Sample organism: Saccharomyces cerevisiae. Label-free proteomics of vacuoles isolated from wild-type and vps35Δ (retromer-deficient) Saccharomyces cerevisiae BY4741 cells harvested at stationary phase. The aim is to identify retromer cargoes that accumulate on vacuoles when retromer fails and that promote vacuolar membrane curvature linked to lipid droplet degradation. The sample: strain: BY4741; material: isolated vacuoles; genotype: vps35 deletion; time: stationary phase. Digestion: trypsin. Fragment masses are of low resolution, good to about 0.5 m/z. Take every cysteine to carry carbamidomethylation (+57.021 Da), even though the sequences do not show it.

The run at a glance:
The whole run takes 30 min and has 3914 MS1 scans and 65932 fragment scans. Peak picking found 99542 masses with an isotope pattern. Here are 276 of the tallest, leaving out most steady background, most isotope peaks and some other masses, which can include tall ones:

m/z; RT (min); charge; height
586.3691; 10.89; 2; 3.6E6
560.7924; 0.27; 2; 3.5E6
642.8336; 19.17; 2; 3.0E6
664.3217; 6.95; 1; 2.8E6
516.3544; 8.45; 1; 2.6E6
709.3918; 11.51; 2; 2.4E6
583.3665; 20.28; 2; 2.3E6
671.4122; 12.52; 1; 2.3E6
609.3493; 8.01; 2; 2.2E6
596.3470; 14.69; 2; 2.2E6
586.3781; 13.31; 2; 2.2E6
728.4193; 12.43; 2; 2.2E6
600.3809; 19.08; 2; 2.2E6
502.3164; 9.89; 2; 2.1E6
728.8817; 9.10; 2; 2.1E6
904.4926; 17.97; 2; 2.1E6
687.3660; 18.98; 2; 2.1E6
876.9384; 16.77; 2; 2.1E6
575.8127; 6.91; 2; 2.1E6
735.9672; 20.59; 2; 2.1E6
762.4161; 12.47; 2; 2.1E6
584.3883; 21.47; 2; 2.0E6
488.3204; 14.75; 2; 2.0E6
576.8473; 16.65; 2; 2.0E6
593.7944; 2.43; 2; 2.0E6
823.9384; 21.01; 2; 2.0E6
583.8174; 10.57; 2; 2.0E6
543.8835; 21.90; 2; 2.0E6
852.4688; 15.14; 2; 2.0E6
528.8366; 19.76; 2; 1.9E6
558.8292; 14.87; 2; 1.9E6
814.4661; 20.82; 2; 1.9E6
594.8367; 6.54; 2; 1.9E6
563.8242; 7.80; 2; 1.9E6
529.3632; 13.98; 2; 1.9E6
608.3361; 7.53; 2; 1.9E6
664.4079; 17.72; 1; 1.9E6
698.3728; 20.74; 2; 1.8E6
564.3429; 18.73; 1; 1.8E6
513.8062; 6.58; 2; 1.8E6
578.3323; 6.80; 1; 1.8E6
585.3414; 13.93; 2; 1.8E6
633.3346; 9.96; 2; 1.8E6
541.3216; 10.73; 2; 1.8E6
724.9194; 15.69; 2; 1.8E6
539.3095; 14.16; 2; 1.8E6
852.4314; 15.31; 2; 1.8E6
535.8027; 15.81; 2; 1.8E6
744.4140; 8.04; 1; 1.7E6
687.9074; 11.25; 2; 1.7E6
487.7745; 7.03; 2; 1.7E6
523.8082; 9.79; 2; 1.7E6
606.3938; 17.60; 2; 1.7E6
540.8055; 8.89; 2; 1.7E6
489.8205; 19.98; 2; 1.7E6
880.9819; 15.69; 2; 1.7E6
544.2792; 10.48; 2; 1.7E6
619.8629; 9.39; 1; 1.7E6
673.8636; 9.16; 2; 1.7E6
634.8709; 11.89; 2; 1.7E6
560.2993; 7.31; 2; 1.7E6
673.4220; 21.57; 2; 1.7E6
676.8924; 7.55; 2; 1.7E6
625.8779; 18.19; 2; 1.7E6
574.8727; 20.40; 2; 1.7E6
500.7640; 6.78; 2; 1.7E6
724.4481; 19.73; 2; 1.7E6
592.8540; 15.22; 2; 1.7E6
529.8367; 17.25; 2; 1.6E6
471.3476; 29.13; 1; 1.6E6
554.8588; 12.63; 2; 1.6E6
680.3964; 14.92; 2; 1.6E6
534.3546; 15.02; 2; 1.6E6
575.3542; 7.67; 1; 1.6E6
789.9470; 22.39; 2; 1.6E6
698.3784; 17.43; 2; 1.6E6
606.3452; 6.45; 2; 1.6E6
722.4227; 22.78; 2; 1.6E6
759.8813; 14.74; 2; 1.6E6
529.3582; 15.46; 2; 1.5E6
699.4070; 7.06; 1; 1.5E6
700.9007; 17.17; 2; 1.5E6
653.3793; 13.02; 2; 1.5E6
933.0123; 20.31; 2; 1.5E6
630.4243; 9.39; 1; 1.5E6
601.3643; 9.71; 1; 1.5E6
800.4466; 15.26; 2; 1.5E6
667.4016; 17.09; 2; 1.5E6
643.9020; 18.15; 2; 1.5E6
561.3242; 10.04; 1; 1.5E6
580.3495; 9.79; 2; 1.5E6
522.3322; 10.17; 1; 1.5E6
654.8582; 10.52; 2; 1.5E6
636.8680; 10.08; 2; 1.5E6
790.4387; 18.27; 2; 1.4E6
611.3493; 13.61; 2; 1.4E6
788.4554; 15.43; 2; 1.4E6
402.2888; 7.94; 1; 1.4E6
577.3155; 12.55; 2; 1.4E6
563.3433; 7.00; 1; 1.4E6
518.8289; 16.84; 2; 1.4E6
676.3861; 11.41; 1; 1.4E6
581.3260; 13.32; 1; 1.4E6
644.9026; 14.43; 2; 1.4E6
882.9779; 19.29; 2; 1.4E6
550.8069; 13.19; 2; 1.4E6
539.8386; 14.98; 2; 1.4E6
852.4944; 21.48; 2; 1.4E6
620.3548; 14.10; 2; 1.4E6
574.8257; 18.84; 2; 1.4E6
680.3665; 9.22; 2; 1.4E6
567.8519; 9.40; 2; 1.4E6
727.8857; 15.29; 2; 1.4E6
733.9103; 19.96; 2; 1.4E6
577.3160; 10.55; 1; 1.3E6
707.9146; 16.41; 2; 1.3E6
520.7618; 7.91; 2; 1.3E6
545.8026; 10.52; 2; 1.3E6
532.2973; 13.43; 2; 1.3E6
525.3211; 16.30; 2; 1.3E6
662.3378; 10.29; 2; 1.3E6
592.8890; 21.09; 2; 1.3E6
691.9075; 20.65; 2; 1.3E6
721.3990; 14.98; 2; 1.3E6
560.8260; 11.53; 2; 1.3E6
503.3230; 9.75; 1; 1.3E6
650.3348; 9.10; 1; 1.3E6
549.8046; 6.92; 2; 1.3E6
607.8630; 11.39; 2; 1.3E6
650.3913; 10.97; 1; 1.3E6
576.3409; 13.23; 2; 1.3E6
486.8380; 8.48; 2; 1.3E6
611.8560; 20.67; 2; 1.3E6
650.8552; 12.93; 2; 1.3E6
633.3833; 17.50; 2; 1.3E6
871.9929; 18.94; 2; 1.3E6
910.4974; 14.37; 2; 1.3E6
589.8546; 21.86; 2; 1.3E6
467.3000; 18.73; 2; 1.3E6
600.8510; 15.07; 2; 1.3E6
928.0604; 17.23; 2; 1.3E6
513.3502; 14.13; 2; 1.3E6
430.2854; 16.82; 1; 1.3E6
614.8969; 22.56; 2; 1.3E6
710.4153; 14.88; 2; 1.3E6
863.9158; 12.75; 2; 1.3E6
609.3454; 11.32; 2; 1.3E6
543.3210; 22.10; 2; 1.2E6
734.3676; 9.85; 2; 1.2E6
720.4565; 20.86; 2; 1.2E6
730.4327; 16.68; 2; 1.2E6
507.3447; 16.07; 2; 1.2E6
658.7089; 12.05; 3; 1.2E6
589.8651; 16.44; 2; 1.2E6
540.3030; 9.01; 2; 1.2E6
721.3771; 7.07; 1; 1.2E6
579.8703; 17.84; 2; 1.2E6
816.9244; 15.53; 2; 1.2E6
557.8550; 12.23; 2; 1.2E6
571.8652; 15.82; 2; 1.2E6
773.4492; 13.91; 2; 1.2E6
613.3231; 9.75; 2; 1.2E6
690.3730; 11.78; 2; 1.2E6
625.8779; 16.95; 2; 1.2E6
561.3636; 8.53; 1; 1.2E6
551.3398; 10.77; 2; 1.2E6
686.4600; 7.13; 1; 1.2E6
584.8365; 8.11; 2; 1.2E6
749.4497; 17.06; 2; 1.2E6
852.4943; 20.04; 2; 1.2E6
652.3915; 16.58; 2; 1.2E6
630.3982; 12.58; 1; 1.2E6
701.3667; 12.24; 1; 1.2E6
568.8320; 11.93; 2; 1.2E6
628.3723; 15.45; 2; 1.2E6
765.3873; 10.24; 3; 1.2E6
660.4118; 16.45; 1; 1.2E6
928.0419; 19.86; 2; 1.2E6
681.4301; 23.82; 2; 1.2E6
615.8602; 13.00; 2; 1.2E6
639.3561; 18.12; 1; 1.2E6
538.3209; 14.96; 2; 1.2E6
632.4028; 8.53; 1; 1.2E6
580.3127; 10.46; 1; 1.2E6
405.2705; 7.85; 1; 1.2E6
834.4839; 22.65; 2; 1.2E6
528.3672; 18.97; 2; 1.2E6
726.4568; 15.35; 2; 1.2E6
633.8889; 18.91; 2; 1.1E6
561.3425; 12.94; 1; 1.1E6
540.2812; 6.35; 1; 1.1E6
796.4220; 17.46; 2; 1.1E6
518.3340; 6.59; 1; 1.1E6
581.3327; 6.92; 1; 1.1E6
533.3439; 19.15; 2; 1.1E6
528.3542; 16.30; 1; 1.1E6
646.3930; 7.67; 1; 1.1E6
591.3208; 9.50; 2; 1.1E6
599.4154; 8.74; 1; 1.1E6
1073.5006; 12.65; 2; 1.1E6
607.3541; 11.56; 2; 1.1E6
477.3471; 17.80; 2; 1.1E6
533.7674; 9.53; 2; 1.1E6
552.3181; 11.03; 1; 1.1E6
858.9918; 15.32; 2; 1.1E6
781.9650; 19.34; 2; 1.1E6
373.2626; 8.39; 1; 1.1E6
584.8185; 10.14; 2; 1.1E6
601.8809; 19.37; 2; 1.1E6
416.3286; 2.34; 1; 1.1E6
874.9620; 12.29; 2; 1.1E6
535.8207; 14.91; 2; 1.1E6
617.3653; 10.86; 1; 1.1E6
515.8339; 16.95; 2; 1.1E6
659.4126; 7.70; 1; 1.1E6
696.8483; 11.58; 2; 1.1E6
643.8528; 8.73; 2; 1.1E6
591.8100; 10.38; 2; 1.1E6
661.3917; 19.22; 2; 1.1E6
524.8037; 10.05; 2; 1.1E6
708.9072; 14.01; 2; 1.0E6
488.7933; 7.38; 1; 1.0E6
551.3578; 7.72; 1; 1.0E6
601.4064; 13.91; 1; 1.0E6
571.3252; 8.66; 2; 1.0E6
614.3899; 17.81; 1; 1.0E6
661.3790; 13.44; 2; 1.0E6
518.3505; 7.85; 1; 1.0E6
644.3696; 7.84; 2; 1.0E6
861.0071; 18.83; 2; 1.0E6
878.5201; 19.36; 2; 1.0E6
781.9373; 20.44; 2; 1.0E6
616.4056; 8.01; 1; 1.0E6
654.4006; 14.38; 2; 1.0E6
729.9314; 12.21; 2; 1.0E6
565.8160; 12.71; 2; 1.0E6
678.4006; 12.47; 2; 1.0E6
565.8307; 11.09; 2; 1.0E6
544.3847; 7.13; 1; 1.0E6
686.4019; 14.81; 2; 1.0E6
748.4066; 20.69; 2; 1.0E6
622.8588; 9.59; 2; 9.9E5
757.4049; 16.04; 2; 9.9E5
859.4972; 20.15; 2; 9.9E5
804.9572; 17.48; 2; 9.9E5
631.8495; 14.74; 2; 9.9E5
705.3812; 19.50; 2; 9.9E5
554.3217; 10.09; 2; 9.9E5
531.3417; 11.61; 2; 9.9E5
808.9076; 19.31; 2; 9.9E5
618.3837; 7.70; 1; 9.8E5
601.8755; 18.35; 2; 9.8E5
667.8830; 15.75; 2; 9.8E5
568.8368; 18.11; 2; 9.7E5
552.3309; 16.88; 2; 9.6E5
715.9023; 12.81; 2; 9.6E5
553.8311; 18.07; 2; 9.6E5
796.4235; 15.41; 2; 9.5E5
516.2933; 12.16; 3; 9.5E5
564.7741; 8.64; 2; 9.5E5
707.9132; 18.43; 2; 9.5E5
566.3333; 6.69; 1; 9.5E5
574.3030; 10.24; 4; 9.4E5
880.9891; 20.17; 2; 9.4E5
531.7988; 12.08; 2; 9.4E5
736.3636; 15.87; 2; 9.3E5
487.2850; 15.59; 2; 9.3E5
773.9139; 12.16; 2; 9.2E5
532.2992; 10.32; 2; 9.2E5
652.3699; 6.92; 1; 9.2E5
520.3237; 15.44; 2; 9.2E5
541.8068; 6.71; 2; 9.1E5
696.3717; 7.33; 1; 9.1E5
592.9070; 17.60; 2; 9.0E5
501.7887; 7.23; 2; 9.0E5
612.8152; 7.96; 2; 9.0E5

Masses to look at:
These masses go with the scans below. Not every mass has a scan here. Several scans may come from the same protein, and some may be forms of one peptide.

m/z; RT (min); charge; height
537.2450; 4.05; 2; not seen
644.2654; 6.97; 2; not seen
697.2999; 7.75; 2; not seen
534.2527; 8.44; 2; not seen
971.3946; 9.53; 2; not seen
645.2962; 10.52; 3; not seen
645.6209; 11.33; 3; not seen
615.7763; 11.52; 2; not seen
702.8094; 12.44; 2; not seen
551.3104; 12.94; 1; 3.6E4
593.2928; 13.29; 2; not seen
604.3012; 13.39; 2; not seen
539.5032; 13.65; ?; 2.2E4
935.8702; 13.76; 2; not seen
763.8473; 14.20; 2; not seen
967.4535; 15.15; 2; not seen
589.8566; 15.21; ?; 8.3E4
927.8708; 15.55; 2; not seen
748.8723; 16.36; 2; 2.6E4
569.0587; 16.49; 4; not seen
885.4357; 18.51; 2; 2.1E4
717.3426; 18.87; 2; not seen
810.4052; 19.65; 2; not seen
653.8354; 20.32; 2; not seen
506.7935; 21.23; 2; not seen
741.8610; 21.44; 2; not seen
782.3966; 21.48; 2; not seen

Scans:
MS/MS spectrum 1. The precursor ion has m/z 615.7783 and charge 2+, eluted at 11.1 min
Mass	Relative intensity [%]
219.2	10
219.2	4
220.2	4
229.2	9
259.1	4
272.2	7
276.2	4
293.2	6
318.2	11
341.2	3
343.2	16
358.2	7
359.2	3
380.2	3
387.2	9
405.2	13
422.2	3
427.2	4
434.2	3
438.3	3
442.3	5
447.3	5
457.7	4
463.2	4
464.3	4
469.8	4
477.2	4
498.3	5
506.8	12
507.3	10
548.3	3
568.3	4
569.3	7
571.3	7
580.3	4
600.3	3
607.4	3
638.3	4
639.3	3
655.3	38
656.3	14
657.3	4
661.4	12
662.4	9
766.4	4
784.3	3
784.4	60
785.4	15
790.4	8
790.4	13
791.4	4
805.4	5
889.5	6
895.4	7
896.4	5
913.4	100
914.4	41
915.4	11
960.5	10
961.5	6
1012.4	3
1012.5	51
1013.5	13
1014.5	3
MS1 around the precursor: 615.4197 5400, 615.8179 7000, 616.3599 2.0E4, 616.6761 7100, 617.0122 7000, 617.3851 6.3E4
Assignment: AFVEESYEEK
Est. probability: 99%
Not ruled out: none
Protein: Vacuolar protein sorting-associated protein 3 (VPS3, P23643)
Ions assigned:
913.4: y(7)
784.4: y(6)
1012.5: y(8)
914.4: y(7) 13C
655.3: y(5)
785.4: y(6) 13C
656.3: y(5) 13C
1013.5: y(8) 13C
405.2: y(3)
506.8: y(8)++
318.2: b(3)
219.2: b(2)
387.2: y(3)-H2O
895.4: y(7)-H2O
447.3: b(4)
276.2: y(2)
259.1: y(2)-NH3
568.3: y(4)
766.4: y(6)-H2O
580.3: y(9)++
638.3: y(5)-NH3
548.3: a(5)

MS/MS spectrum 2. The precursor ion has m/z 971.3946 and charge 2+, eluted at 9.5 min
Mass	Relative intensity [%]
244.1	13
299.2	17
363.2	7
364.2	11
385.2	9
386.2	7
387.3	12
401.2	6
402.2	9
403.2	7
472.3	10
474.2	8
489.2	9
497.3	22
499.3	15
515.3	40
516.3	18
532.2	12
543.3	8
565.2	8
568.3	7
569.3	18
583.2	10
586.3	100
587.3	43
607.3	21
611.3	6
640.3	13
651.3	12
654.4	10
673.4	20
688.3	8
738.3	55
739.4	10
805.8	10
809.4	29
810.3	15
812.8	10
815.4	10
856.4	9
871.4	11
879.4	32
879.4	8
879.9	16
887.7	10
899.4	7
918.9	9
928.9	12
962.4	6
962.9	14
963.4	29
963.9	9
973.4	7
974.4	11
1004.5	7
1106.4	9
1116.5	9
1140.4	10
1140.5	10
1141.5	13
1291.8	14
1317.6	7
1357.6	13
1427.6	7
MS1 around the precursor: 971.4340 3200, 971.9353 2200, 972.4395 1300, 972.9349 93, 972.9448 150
Assignment: ALNSEASEDSEAMDEESK
Est. probability: 99%
Not ruled out: none
Protein: Glycolipid 2-alpha-mannosyltransferase (KRE2, P27809)
Ions assigned:
586.3: b(6)
738.3: y(6)
587.3: b(6) 13C
515.3: b(5)
879.4: y(16)++
809.4: y(7)
497.3: b(5)-H2O
607.3: y(5)
673.4: b(7)
569.3: b(6)-NH3
516.3: b(5) 13C
299.2: b(3)
810.3: y(7) 13C
739.4: y(6) 13C
1140.4: y(10)
1116.5: b(11)-NH3
474.2: y(4)-H2O
1004.5: b(10)
568.3: b(6)-H2O
899.4: b(9)-H2O
363.2: y(3)
386.2: b(4)
1427.6: y(13)
1317.6: b(13)-H2O
962.4: precursor-H2O++

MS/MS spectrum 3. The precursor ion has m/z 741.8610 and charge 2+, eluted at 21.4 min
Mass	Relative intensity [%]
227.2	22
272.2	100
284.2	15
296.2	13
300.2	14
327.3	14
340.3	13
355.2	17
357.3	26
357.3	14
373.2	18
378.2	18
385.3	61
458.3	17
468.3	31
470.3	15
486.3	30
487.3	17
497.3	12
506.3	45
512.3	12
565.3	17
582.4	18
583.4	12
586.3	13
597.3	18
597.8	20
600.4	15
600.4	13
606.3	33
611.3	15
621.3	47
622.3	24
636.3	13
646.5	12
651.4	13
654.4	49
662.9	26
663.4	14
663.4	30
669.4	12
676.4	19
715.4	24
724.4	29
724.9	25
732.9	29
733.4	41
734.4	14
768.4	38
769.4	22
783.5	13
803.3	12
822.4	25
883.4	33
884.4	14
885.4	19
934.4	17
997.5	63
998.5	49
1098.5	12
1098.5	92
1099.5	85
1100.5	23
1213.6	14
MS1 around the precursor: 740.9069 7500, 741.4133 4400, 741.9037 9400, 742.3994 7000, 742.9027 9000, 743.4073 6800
Assignment: TGLLTNDFDDIMK
Est. probability: 99%
Not ruled out: none
Protein: Vacuolar protein sorting-associated protein 3 (VPS3, P23643)
Ions assigned:
272.2: b(3)
1098.5: y(9)
997.5: y(8)
385.3: b(4)
998.5: y(8) 13C
621.3: y(5)
506.3: y(4)
768.4: y(6)
606.3: y(10)++
883.4: y(7)
468.3: b(5)-H2O
486.3: b(5)
732.9: precursor-H2O++
662.9: y(11)++
357.3: a(4)
715.4: b(7)
622.3: y(5) 13C
769.4: y(6) 13C
373.2: y(3)-H2O
582.4: b(6)-H2O
458.3: a(5)
600.4: b(6)
884.4: y(7) 13C

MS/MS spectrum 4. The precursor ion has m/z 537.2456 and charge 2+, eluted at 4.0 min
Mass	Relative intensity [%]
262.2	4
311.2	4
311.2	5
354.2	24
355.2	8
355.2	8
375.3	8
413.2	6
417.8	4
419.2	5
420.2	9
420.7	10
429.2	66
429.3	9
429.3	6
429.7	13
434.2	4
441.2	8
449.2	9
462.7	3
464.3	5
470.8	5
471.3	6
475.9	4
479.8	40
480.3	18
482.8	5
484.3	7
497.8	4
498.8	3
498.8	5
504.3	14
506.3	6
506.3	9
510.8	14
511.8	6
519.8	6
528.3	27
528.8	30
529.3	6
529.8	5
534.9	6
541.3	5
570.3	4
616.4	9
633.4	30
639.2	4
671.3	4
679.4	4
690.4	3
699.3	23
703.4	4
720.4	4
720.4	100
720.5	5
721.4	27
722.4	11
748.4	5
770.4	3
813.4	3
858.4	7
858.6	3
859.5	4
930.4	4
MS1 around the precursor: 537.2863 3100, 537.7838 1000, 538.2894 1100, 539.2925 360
Assignment: DTHSEEISR
Est. probability: 99%
Not ruled out: none
Protein: Nucleoside transporter FUN26 (FUN26, P31381)
Ions assigned:
720.4: y(6)
429.2: y(7)++
479.8: y(8)++
633.4: y(5)
528.3: precursor-H2O++
354.2: b(3)
699.3: b(6)
504.3: y(4)
420.2: y(7)-H2O++
616.4: y(5)-NH3
441.2: b(4)
375.3: y(3)
355.2: b(3) 13C
413.2: a(4)
570.3: b(5)
703.4: y(6)-NH3
262.2: y(2)
671.3: a(6)

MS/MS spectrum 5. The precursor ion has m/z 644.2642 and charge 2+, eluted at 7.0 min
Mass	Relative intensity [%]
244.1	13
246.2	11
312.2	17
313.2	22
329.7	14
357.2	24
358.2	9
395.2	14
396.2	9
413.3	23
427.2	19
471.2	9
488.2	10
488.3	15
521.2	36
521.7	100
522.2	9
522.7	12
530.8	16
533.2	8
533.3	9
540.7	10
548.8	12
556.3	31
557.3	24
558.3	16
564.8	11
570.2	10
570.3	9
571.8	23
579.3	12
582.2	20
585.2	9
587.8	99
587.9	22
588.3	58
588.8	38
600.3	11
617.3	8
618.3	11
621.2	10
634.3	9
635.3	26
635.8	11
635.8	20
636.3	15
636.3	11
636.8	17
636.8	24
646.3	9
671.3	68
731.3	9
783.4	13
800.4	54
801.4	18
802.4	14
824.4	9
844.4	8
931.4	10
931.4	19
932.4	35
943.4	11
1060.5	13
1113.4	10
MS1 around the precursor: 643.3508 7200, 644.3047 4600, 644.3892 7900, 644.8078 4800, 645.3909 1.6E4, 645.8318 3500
Assignment: IDQMEDEDHR
Est. probability: 99%
Not ruled out: none
Protein: Nucleoside transporter FUN26 (FUN26, P31381)
Ions assigned:
587.8: y(9)++
671.3: y(5)
800.4: y(6)
521.2: y(8)-H2O++
556.3: y(4)
635.3: precursor-H2O++
357.2: b(3)
427.2: y(3)
931.4: y(7)
801.4: y(6) 13C
312.2: y(2)
488.3: b(4)
600.3: b(5)-NH3
1113.4: b(9)
471.2: b(4)-NH3
358.2: b(3) 13C
617.3: b(5)
844.4: b(7)-NH3

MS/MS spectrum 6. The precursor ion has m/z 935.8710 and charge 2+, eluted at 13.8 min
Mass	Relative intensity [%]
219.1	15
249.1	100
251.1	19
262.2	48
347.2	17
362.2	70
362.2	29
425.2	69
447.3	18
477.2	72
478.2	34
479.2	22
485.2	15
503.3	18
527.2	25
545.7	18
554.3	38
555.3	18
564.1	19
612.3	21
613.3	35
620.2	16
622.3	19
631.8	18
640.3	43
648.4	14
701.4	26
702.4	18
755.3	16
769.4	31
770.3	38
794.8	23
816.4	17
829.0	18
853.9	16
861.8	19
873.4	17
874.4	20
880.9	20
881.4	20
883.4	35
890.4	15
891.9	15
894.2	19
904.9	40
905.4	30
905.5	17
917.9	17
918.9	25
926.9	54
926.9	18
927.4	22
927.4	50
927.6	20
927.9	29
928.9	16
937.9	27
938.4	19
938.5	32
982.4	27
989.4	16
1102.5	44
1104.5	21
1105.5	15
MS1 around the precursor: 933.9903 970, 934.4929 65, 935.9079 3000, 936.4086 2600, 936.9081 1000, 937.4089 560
Assignment: M[Oxidation]TIDYENDGDFEYDK
Est. probability: 99%
Not ruled out: none
Protein: General amino acid permease AGP2 (AGP2, P38090)
Ions assigned:
249.1: b(2)
477.2: b(4)
362.2: b(3)
425.2: y(3)
926.9: precursor-H2O++
262.2: y(2)
1102.5: y(9)
640.3: b(5)
554.3: y(4)
883.4: b(7)
769.4: b(6)
701.4: y(5)
612.3: a(5)
622.3: b(5)-H2O
555.3: y(4) 13C
816.4: y(6)
873.4: y(7)
755.3: y(12)++

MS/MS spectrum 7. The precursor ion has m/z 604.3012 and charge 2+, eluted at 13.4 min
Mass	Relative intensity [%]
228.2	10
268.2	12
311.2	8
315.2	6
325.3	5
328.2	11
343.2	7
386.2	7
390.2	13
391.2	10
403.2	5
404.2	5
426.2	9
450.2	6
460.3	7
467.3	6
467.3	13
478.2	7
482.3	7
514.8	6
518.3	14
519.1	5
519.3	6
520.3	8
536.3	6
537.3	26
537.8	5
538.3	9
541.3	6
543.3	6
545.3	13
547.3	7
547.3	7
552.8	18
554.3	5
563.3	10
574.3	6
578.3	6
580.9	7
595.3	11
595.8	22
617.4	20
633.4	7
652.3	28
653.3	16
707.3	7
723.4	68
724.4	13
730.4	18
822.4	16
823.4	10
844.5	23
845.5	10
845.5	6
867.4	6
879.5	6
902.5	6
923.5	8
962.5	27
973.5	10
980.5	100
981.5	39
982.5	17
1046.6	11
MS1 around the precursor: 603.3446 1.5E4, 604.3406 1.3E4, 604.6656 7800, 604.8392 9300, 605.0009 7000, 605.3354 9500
Assignment: NIGTVADFNEK
Est. probability: 99%
Not ruled out: none
Protein: Transcription factor TFIIIB component B'' (BDP1, P46678)
Ions assigned:
980.5: y(9)
723.4: y(6)
981.5: y(9) 13C
652.3: y(5)
962.5: y(9)-H2O
537.3: y(4)
822.4: y(7)
467.3: b(5)-H2O
390.2: y(3)
724.4: y(6) 13C
268.2: b(3)-NH3
595.3: precursor-H2O++
228.2: b(2)
823.4: y(7) 13C
923.5: y(8)
520.3: y(4)-NH3
386.2: b(4)
547.3: y(10)++

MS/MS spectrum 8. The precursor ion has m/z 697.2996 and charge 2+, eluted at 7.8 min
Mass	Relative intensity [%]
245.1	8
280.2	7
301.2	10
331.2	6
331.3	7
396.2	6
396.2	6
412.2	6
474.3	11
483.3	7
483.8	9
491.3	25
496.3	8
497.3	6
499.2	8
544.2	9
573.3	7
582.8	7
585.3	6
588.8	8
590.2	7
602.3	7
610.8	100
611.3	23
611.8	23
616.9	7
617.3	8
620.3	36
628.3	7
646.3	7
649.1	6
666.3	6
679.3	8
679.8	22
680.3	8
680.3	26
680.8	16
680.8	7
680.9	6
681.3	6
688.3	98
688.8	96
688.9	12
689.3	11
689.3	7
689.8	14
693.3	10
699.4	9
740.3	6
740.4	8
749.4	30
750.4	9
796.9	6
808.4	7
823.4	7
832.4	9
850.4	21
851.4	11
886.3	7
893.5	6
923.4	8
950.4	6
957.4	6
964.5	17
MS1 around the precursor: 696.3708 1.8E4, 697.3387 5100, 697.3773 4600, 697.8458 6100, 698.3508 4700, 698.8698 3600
Assignment: QGDENTEECAIK
Est. probability: 99%
Not ruled out: none
Protein: Vacuolar protein sorting-associated protein 3 (VPS3, P23643)
Ions assigned:
688.3: precursor-H2O++
620.3: y(5)
749.4: y(6)
491.3: y(4)
850.4: y(7)
964.5: y(8)
474.3: y(4)-NH3
851.4: y(7) 13C
301.2: b(3)
750.4: y(6) 13C
832.4: y(7)-H2O
544.2: b(5)
617.3: a(6)
886.3: b(8)-NH3
331.3: y(3)
628.3: b(6)-NH3
602.3: y(5)-H2O
412.2: b(4)-H2O

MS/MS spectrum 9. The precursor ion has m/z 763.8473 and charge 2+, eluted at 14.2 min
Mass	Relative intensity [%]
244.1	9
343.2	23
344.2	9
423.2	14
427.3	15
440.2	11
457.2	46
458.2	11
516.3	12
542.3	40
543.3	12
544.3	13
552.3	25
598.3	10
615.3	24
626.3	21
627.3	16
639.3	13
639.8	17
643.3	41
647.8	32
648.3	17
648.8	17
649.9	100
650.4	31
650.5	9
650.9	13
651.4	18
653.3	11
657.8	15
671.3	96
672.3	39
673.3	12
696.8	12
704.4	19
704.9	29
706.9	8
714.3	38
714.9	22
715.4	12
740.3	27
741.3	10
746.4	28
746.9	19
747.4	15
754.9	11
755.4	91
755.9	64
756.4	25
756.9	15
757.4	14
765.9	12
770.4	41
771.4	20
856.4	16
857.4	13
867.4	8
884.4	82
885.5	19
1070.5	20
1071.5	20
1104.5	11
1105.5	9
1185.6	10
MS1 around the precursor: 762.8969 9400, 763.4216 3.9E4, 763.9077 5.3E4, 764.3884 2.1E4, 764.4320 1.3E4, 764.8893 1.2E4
Assignment: VNENWNVEDGHIT
Est. probability: 99%
Not ruled out: none
Protein: Nucleoside transporter FUN26 (FUN26, P31381)
Ions assigned:
671.3: y(6)
884.4: y(8)
457.2: b(4)
770.4: y(7)
643.3: b(5)
542.3: y(5)
672.3: y(6) 13C
714.3: y(12)++
647.8: b(11)++
740.3: b(6)-NH3
615.3: a(5)
343.2: b(3)
626.3: b(5)-NH3
771.4: y(7) 13C
1070.5: y(9)
885.5: y(8) 13C
856.4: b(7)
427.3: y(4)
543.3: y(5) 13C
653.3: y(6)-H2O
458.2: b(4) 13C
754.9: precursor-H2O++
440.2: b(4)-NH3
741.3: b(6)-NH3 13C
867.4: y(8)-NH3

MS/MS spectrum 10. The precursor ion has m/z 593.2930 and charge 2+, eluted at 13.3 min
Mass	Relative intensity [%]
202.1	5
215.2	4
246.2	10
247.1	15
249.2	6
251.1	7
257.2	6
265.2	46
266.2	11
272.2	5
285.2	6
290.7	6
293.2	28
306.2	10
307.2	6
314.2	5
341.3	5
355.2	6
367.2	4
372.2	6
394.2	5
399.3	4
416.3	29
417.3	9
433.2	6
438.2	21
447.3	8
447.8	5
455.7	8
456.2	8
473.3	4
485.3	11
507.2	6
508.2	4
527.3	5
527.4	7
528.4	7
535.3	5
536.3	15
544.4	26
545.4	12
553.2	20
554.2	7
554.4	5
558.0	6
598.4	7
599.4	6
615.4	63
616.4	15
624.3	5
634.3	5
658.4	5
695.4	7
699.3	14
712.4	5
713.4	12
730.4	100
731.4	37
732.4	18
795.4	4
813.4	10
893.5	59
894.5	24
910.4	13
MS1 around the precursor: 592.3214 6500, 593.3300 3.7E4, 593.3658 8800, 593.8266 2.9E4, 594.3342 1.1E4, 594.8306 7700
Assignment: EYYDAQGLVK
Est. probability: 99%
Not ruled out: none
Protein: Glycolipid 2-alpha-mannosyltransferase (KRE2, P27809)
Ions assigned:
730.4: y(7)
615.4: y(6)
893.5: y(8)
265.2: a(2)
731.4: y(7) 13C
416.3: y(4)
293.2: b(2)
544.4: y(5)
894.5: y(8) 13C
438.2: b(3)-H2O
553.2: b(4)-H2O
616.4: y(6) 13C
713.4: y(7)-NH3
545.4: y(5) 13C
246.2: y(2)
417.3: y(4) 13C
456.2: b(3)
447.3: y(8)++
598.4: y(6)-NH3
527.4: y(5)-NH3
712.4: y(7)-H2O
341.3: y(3)-H2O
624.3: b(5)-H2O
399.3: y(4)-NH3

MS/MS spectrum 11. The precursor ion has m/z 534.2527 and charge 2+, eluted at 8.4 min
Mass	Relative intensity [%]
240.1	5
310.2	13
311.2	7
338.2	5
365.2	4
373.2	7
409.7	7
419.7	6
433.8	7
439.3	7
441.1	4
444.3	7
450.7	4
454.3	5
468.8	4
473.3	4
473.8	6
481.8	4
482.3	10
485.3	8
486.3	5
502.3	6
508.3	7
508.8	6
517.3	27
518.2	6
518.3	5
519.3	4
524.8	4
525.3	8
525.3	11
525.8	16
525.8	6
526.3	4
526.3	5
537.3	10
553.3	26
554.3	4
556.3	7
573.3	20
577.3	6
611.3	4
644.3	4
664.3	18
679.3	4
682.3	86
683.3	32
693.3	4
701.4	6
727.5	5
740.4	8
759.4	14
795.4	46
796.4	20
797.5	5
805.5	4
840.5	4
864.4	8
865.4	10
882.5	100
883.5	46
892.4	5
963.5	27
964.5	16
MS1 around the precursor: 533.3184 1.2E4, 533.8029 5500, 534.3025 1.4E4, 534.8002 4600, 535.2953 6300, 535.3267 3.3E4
Assignment: NASIENEYK
Est. probability: 99%
Not ruled out: none
Protein: Transcription factor TFIIIB component B'' (BDP1, P46678)
Ions assigned:
882.5: y(7)
682.3: y(5)
795.4: y(6)
883.5: y(7) 13C
683.3: y(5) 13C
553.3: y(4)
796.4: y(6) 13C
664.3: y(5)-H2O
310.2: y(2)
525.3: precursor-H2O++
865.4: y(7)-NH3
864.4: y(7)-H2O
740.4: b(7)-H2O
439.3: y(3)
554.3: y(4) 13C
611.3: b(6)-H2O

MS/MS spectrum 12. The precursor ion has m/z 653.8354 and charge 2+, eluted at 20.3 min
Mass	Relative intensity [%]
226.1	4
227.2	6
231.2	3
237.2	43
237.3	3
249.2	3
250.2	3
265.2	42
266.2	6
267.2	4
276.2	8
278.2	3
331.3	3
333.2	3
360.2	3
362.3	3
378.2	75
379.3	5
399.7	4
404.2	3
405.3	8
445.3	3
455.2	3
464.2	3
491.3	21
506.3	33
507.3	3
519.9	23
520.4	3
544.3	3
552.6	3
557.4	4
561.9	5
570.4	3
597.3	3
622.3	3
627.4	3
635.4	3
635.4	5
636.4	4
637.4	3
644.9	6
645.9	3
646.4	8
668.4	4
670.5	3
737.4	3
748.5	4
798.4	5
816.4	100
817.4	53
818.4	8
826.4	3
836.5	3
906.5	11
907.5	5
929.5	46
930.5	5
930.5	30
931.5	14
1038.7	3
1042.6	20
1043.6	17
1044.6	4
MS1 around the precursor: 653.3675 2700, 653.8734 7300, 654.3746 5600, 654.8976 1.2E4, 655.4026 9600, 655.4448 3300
Assignment: TYLLYFTETR
Est. probability: 99%
Not ruled out: none
Protein: General amino acid permease AGP2 (AGP2, P38090)
Ions assigned:
816.4: y(6)
378.2: b(3)
817.4: y(6) 13C
929.5: y(7)
237.2: a(2)
265.2: b(2)
506.3: y(4)
491.3: b(4)
1042.6: y(8)
276.2: y(2)
405.3: y(3)
644.9: precursor-H2O++
379.3: b(3) 13C
798.4: y(6)-H2O
930.5: y(7) 13C
635.4: y(5)-H2O
360.2: b(3)-H2O
507.3: y(4) 13C

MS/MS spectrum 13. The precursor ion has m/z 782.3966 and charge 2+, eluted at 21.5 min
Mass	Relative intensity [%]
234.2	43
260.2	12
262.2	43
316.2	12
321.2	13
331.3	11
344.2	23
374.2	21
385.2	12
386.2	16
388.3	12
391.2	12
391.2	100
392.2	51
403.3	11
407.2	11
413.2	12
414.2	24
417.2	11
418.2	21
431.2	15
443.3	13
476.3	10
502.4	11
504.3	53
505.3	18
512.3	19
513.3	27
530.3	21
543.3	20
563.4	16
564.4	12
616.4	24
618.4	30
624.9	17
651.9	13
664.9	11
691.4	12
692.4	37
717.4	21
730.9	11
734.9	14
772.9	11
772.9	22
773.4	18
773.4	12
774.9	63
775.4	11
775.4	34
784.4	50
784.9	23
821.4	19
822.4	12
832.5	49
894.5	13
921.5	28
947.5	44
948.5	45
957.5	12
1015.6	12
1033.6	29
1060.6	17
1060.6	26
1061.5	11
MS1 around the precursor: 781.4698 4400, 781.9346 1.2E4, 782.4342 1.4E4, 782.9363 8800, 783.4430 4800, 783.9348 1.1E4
Assignment: NFELLDDTDIQLK
Est. probability: 99%
Not ruled out: none
Protein: Vacuolar protein sorting-associated protein 3 (VPS3, P23643)
Ions assigned:
391.2: b(3)
504.3: b(4)
832.5: y(7)
948.5: b(8)
947.5: y(8)
234.2: a(2)
262.2: b(2)
1060.6: y(9)
616.4: y(5)
374.2: b(3)-NH3
717.4: y(6)
505.3: b(4) 13C
773.4: precursor-H2O++
651.9: y(11)++
388.3: y(3)
260.2: y(2)
1061.5: y(9) 13C
476.3: a(4)

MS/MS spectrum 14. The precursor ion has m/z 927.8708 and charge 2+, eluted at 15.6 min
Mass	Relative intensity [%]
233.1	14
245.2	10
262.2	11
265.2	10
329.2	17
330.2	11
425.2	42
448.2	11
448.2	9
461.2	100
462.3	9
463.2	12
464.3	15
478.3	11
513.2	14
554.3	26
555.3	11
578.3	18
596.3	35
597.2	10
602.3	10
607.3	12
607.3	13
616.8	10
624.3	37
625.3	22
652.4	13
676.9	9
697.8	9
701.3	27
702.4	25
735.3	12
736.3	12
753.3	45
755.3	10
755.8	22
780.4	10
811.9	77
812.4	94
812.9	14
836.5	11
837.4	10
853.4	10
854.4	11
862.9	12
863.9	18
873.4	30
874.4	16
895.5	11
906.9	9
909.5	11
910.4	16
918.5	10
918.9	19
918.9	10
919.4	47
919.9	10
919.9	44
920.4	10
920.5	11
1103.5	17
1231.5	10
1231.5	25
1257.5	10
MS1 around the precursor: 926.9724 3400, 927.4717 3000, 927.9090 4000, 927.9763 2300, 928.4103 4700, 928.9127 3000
Compared with scan 6, the neutral mass is about 16.00 Da lighter. Recurring here: scan 6's y(2), y(3), y(4), y(5), y(7) and y(12)++. Moved by the same mass: scan 6's b(2) to 233.1, b(4) to 461.2, b(5) to 624.3, b(6) to 753.3.
Assignment: MTIDYENDGDFEYDK
Est. probability: 99%
Not ruled out: none
Protein: General amino acid permease AGP2 (AGP2, P38090)
Ions assigned:
461.2: b(4)
811.9: y(13)++
753.3: b(6)
425.2: y(3)
624.3: b(5)
596.3: a(5)
873.4: y(7)
701.3: y(5)
554.3: y(4)
1231.5: y(10)
918.9: precursor-H2O++
874.4: y(7) 13C
233.1: b(2)
735.3: b(6)-H2O
262.2: y(2)
555.3: y(4) 13C
755.3: y(12)++
245.2: y(2)-NH3
697.8: y(11)++
462.3: b(4) 13C

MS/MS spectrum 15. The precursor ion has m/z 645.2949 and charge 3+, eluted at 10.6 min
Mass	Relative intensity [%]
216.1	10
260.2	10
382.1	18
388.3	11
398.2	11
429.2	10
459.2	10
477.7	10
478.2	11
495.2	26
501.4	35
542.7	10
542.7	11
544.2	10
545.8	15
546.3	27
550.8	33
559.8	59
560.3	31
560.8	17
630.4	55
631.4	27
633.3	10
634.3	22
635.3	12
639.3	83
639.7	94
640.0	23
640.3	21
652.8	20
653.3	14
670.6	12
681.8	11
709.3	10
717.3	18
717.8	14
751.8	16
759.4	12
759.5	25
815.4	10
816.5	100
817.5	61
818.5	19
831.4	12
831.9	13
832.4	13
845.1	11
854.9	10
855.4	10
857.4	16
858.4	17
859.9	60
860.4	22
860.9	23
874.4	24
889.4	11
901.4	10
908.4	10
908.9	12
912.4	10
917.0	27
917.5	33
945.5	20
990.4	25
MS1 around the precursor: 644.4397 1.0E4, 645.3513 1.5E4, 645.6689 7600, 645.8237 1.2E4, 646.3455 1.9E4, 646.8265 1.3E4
Assignment: TNGTRDDNDEGEELQLK
Est. probability: 99%
Not ruled out: none
Protein: Nucleoside transporter FUN26 (FUN26, P31381)
Ions assigned:
816.5: y(7)
639.7: precursor-H2O+++
817.5: y(7) 13C
859.9: y(15)++
559.8: b(10)++
630.4: y(5)
501.4: y(4)
550.8: b(10)-H2O++
917.0: y(16)++
631.4: y(5) 13C
495.2: b(9)++
759.5: y(6)
874.4: b(8)
652.8: b(12)++
945.5: y(8)
717.3: b(13)++
831.4: y(14)++
388.3: y(3)
216.1: b(2)
260.2: y(2)

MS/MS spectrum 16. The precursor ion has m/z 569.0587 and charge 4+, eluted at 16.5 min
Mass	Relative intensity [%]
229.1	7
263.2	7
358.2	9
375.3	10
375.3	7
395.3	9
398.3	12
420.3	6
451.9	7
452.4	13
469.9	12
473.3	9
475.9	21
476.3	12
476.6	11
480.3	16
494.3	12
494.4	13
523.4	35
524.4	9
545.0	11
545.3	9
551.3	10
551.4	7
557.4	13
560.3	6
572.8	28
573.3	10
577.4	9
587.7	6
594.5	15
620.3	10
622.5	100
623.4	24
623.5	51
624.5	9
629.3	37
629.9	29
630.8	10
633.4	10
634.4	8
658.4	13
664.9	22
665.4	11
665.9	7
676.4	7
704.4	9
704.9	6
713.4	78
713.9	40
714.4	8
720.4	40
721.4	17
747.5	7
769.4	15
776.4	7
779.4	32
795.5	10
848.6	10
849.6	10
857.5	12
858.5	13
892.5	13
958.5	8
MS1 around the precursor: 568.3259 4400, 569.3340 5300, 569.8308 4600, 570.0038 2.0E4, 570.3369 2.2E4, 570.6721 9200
Relative to scan 4, this peptide measures about 1199.73 Da heavier. Recurring here: scan 4's y(3), y(5) and y(6).
Assignment: KPILAVPEPALADTHSEEISR
Est. probability: 99%
Not ruled out: none
Protein: Nucleoside transporter FUN26 (FUN26, P31381)
Ions assigned:
622.5: b(6)
713.4: y(13)++
720.4: y(6)
629.3: y(11)++
523.4: b(5)
572.8: y(10)++
623.4: b(6) 13C
664.9: y(12)++
721.4: y(6) 13C
658.4: b(13)++
452.4: b(4)
476.3: y(13)+++
857.5: y(7)
375.3: y(3)
633.4: y(5)
848.6: b(8)
524.4: b(5) 13C
473.3: b(9)++
358.2: y(3)-NH3
958.5: y(8)
551.4: y(15)+++

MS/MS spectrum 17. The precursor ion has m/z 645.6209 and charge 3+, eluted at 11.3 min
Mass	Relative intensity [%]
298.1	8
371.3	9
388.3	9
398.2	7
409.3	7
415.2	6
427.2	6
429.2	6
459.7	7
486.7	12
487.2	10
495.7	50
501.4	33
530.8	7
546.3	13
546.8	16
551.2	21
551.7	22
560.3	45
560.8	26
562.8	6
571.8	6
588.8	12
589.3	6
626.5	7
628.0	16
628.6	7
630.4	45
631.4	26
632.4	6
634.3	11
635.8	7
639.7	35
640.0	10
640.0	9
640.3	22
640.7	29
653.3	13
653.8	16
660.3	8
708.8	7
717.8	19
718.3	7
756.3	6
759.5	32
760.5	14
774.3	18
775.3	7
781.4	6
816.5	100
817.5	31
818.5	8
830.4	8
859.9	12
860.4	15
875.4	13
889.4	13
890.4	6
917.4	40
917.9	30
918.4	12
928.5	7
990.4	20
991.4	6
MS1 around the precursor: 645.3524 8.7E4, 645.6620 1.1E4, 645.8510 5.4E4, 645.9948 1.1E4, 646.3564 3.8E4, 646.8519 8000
Relative to scan 15, this peptide measures about 0.98 Da heavier. Recurring here: scan 15's b(12)++, b(13)++, y(3), y(4), y(5), y(6), y(7) and y(16)++.
Assignment: TNGTRDDN[Deamidated]DEGEELQLK
Est. probability: 60%
Not ruled out: TN[Deamidated]GTRDDNDEGEELQLK [40%]
Localization is not certain.
Protein: Nucleoside transporter FUN26 (FUN26, P31381)
Ions assigned for the first candidate:
816.5: y(7)
495.7: b(9)++
630.4: y(5)
560.3: b(10)++
917.4: y(16)++
639.7: precursor-H2O+++
501.4: y(4)
759.5: y(6)
817.5: y(7) 13C
551.2: b(10)-H2O++
990.4: b(9)
717.8: b(13)++
774.3: b(14)++
860.4: y(15)++
760.5: y(6) 13C
653.3: b(12)++
875.4: b(8)
588.8: b(11)++ or y(10)++
486.7: b(9)-H2O++
371.3: y(3)-NH3
388.3: y(3)
928.5: y(8)-NH3
530.8: y(9)++
708.8: b(13)-H2O++
781.4: y(13)++
991.4: b(9) 13C
429.2: b(8)-H2O++

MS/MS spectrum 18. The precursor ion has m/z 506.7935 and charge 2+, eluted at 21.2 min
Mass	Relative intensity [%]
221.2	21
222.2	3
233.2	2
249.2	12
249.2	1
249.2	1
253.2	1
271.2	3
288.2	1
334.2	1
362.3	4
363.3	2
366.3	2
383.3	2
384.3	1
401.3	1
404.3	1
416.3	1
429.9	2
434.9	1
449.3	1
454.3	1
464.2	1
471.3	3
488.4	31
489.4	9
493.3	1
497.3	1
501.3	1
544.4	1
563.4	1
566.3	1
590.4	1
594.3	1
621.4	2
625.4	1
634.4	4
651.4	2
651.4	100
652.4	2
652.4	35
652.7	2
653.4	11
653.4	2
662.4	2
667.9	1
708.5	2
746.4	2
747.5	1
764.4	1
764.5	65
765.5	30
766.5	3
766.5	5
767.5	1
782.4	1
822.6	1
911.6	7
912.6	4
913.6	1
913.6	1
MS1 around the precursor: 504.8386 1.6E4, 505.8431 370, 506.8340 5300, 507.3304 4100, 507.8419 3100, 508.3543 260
Assignment: TFIYSLLR
Est. probability: 99%
Not ruled out: none
Protein: Nucleoside transporter FUN26 (FUN26, P31381)
Ions assigned:
651.4: y(5)
764.5: y(6)
488.4: y(4)
765.5: y(6) 13C
221.2: a(2)
249.2: b(2)
489.4: y(4) 13C
911.6: y(7)
362.3: b(3)
912.6: y(7) 13C
634.4: y(5)-NH3
271.2: y(2)-NH3
471.3: y(4)-NH3
652.4: y(5) 13C

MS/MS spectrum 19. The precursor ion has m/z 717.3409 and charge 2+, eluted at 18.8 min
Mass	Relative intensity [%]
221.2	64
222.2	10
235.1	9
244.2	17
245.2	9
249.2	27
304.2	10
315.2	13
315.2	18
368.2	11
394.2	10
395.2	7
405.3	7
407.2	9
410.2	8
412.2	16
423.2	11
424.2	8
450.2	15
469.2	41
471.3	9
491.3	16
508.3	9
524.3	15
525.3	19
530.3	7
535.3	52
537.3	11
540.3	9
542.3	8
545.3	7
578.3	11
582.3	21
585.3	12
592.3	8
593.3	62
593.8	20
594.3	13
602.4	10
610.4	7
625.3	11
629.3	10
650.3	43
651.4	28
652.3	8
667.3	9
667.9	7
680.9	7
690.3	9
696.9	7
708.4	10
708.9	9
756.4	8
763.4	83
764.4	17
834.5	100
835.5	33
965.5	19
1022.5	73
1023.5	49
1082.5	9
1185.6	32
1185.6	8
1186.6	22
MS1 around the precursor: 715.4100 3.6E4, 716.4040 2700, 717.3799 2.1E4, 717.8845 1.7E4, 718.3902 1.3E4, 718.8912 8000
Assignment: TFYGMALDGYAPK
Est. probability: 99%
Not ruled out: none
Protein: General amino acid permease AGP2 (AGP2, P38090)
Ions assigned:
834.5: y(8)
763.4: y(7)
1022.5: y(10)
221.2: a(2)
593.3: y(11)++
535.3: y(5)
1023.5: y(10) 13C
650.3: y(6)
469.2: b(4)
835.5: y(8) 13C
1185.6: y(11)
249.2: b(2)
582.3: b(5)-H2O
965.5: y(9)
315.2: y(3)
764.4: y(7) 13C
244.2: y(2)
412.2: b(3)
394.2: b(3)-H2O
708.4: precursor-H2O++
756.4: a(7)

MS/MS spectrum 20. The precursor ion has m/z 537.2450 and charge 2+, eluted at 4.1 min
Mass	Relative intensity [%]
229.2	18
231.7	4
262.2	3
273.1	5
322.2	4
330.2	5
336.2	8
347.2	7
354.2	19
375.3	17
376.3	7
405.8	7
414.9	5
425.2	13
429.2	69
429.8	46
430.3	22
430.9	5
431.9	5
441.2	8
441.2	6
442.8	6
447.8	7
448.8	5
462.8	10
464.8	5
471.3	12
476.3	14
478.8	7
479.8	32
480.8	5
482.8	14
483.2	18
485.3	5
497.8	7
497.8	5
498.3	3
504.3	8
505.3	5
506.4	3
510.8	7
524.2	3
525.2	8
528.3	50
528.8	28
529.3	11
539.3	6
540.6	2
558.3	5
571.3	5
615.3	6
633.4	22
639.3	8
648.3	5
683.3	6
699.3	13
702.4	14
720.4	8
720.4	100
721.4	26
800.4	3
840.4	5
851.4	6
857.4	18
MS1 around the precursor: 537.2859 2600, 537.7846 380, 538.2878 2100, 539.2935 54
Same precursor as scan 4 and at about the same time. Recurring here: scan 4's b(6), y(2), y(3), y(4), y(5), y(6), y(7)++ and y(8)++.
Assignment: DTHSEEISR
Est. probability: 99%
Not ruled out: none
Protein: Nucleoside transporter FUN26 (FUN26, P31381)
Ions assigned:
720.4: y(6)
429.2: y(7)++
528.3: precursor-H2O++
479.8: y(8)++
721.4: y(6) 13C
633.4: y(5)
354.2: b(3)
857.4: y(7)
375.3: y(3)
702.4: y(6)-H2O
699.3: b(6)
336.2: b(3)-H2O
441.2: b(4)
504.3: y(4)
615.3: y(5)-H2O
840.4: y(7)-NH3
262.2: y(2)

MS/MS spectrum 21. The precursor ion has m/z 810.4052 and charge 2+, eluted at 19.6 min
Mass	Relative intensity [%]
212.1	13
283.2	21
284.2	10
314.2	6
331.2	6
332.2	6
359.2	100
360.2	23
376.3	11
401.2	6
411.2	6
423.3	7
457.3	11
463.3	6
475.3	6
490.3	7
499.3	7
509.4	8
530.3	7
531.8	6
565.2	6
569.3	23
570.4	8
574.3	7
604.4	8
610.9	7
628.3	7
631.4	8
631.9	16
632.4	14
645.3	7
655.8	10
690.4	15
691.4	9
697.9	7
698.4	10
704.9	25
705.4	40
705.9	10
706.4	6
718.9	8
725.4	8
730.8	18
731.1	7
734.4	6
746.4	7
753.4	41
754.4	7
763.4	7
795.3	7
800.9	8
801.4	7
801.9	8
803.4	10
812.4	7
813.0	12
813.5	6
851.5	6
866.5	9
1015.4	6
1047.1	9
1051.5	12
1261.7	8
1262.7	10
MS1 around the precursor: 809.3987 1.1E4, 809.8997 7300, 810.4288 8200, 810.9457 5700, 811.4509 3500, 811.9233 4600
Assignment: PNFPIGQISENFEK
Est. probability: 85%
Not ruled out: none
Protein: Transcription factor TFIIIB component B'' (BDP1, P46678)
Ions assigned:
359.2: b(3)
753.4: y(6)
704.9: y(12)++
360.2: b(3) 13C
569.3: b(5)
212.1: b(2)
1051.5: y(9)
866.5: y(7)
631.4: y(11)++
1261.7: y(11)
570.4: b(5) 13C
754.4: b(7)
801.4: precursor-H2O++
423.3: y(3)
331.2: a(3)

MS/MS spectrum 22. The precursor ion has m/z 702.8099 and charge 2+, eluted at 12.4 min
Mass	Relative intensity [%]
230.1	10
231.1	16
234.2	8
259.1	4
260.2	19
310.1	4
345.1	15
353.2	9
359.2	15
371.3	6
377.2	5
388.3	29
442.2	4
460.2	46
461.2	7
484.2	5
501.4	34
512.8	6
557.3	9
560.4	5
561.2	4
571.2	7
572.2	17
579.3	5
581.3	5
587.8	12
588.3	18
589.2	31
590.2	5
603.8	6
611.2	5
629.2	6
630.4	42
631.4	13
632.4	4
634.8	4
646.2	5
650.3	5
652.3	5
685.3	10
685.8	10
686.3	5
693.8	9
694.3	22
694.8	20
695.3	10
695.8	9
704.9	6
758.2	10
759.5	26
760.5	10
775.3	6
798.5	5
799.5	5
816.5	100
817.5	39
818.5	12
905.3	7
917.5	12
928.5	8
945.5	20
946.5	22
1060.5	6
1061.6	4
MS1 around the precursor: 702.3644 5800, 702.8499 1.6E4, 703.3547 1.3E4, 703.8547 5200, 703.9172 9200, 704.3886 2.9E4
Relative to scan 15, the neutral mass is about 529.26 Da lighter. Shared peaks include scan 15's y(2), y(3), y(4), y(5), y(6), y(7) and y(8). Shifted by that mass: that scan's b(8) to 345.1 (b(3) here).
Assignment: DDNDEGEELQLK
Est. probability: 99%
Not ruled out: none
Protein: Nucleoside transporter FUN26 (FUN26, P31381)
Ions assigned:
816.5: y(7)
460.2: b(4)
630.4: y(5)
817.5: y(7) 13C
501.4: y(4)
589.2: b(5)
388.3: y(3)
759.5: y(6)
945.5: y(8)
260.2: y(2)
572.2: b(5)-NH3
231.1: b(2)
345.1: b(3)
631.4: y(5) 13C
587.8: y(10)++
758.2: b(7)-NH3
760.5: y(6) 13C
693.8: precursor-H2O++
928.5: y(8)-NH3
461.2: b(4) 13C
571.2: b(5)-H2O
775.3: b(7)
1060.5: y(9)
629.2: b(6)-NH3
799.5: y(7)-NH3
590.2: b(5) 13C
646.2: b(6)
798.5: y(7)-H2O
442.2: b(4)-H2O
1061.6: y(9) 13C

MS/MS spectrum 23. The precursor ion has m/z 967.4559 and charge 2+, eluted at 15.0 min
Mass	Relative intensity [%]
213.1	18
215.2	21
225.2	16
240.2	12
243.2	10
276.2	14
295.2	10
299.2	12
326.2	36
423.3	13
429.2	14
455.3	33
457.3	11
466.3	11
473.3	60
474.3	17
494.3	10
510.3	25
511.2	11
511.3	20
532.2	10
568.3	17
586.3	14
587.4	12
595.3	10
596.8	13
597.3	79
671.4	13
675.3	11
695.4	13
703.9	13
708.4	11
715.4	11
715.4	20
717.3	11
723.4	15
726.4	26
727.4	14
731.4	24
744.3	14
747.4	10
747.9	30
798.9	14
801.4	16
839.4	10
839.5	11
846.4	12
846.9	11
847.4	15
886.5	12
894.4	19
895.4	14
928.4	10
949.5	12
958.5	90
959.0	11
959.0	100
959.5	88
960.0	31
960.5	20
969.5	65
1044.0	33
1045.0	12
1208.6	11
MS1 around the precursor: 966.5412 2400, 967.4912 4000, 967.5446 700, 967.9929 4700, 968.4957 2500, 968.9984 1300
Assignment: ELTEIENHEIESSFEK
Est. probability: 99%
Not ruled out: none
Protein: General amino acid permease AGP2 (AGP2, P38090)
Ions assigned:
958.5: precursor-H2O++
597.3: y(5)
473.3: b(4)
326.2: b(3)-H2O
455.3: b(4)-H2O
726.4: y(6)
510.3: y(4)
731.4: y(12)++
215.2: a(2)
715.4: b(6)
568.3: b(5)-H2O
474.3: b(4) 13C
801.4: a(7)
225.2: b(2)-H2O
586.3: b(5)
727.4: y(6) 13C
276.2: y(2)
423.3: y(3)
846.4: y(14)++
949.5: b(8)-NH3
839.5: y(7)
708.4: y(6)-H2O
1208.6: b(10)
511.2: y(4) 13C
243.2: b(2)

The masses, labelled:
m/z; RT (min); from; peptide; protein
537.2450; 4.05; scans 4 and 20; DTHSEEISR; FUN26
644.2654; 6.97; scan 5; IDQMEDEDHR; FUN26
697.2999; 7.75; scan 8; QGDENTEECAIK; VPS3
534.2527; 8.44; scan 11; NASIENEYK; BDP1
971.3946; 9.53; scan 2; ALNSEASEDSEAMDEESK; KRE2
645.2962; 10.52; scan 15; TNGTRDDNDEGEELQLK; FUN26
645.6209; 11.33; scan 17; TNGTRDDN[Deamidated]DEGEELQLK (site uncertain); FUN26
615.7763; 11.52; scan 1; AFVEESYEEK; VPS3
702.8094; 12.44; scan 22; DDNDEGEELQLK; FUN26
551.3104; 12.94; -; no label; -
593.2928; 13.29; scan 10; EYYDAQGLVK; KRE2
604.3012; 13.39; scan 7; NIGTVADFNEK; BDP1
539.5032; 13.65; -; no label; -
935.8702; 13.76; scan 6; M[Oxidation]TIDYENDGDFEYDK; AGP2
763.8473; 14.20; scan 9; VNENWNVEDGHIT; FUN26
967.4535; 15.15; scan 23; ELTEIENHEIESSFEK; AGP2
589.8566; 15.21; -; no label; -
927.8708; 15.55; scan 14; MTIDYENDGDFEYDK; AGP2
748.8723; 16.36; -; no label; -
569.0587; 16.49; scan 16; KPILAVPEPALADTHSEEISR; FUN26
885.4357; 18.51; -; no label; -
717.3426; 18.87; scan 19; TFYGMALDGYAPK; AGP2
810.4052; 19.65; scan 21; PNFPIGQISENFEK; BDP1
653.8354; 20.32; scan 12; TYLLYFTETR; AGP2
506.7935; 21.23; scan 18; TFIYSLLR; FUN26
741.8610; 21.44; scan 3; TGLLTNDFDDIMK; VPS3
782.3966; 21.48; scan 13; NFELLDDTDIQLK; VPS3

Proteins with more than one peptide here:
- Scans 1, 3, 8 and 13: 4 peptides of Vacuolar protein sorting-associated protein 3 (VPS3, P23643). These scans cover residues 455-464, 610-622, 725-736 and 942-954 of its 1011 residues.
- Scans 2 and 10: 2 peptides of Glycolipid 2-alpha-mannosyltransferase (KRE2, P27809). These scans cover residues 71-88 and 424-433 of its 442 residues.
- Scans 4, 5, 9, 15, 16, 17, 18, 20 and 22: 7 peptides of Nucleoside transporter FUN26 (FUN26, P31381). These scans cover residues 12-32, 272-284, 304-313, 315-331 and 411-418 of its 517 residues.
- Scans 6, 12, 14, 19 and 23: 4 peptides of General amino acid permease AGP2 (AGP2, P38090). These scans cover residues 6-20, 76-85, 407-419 and 574-589 of its 596 residues.
- Scans 7, 11 and 21: 3 peptides of Transcription factor TFIIIB component B'' (BDP1, P46678). These scans cover residues 282-295, 386-394 and 491-501 of its 594 residues.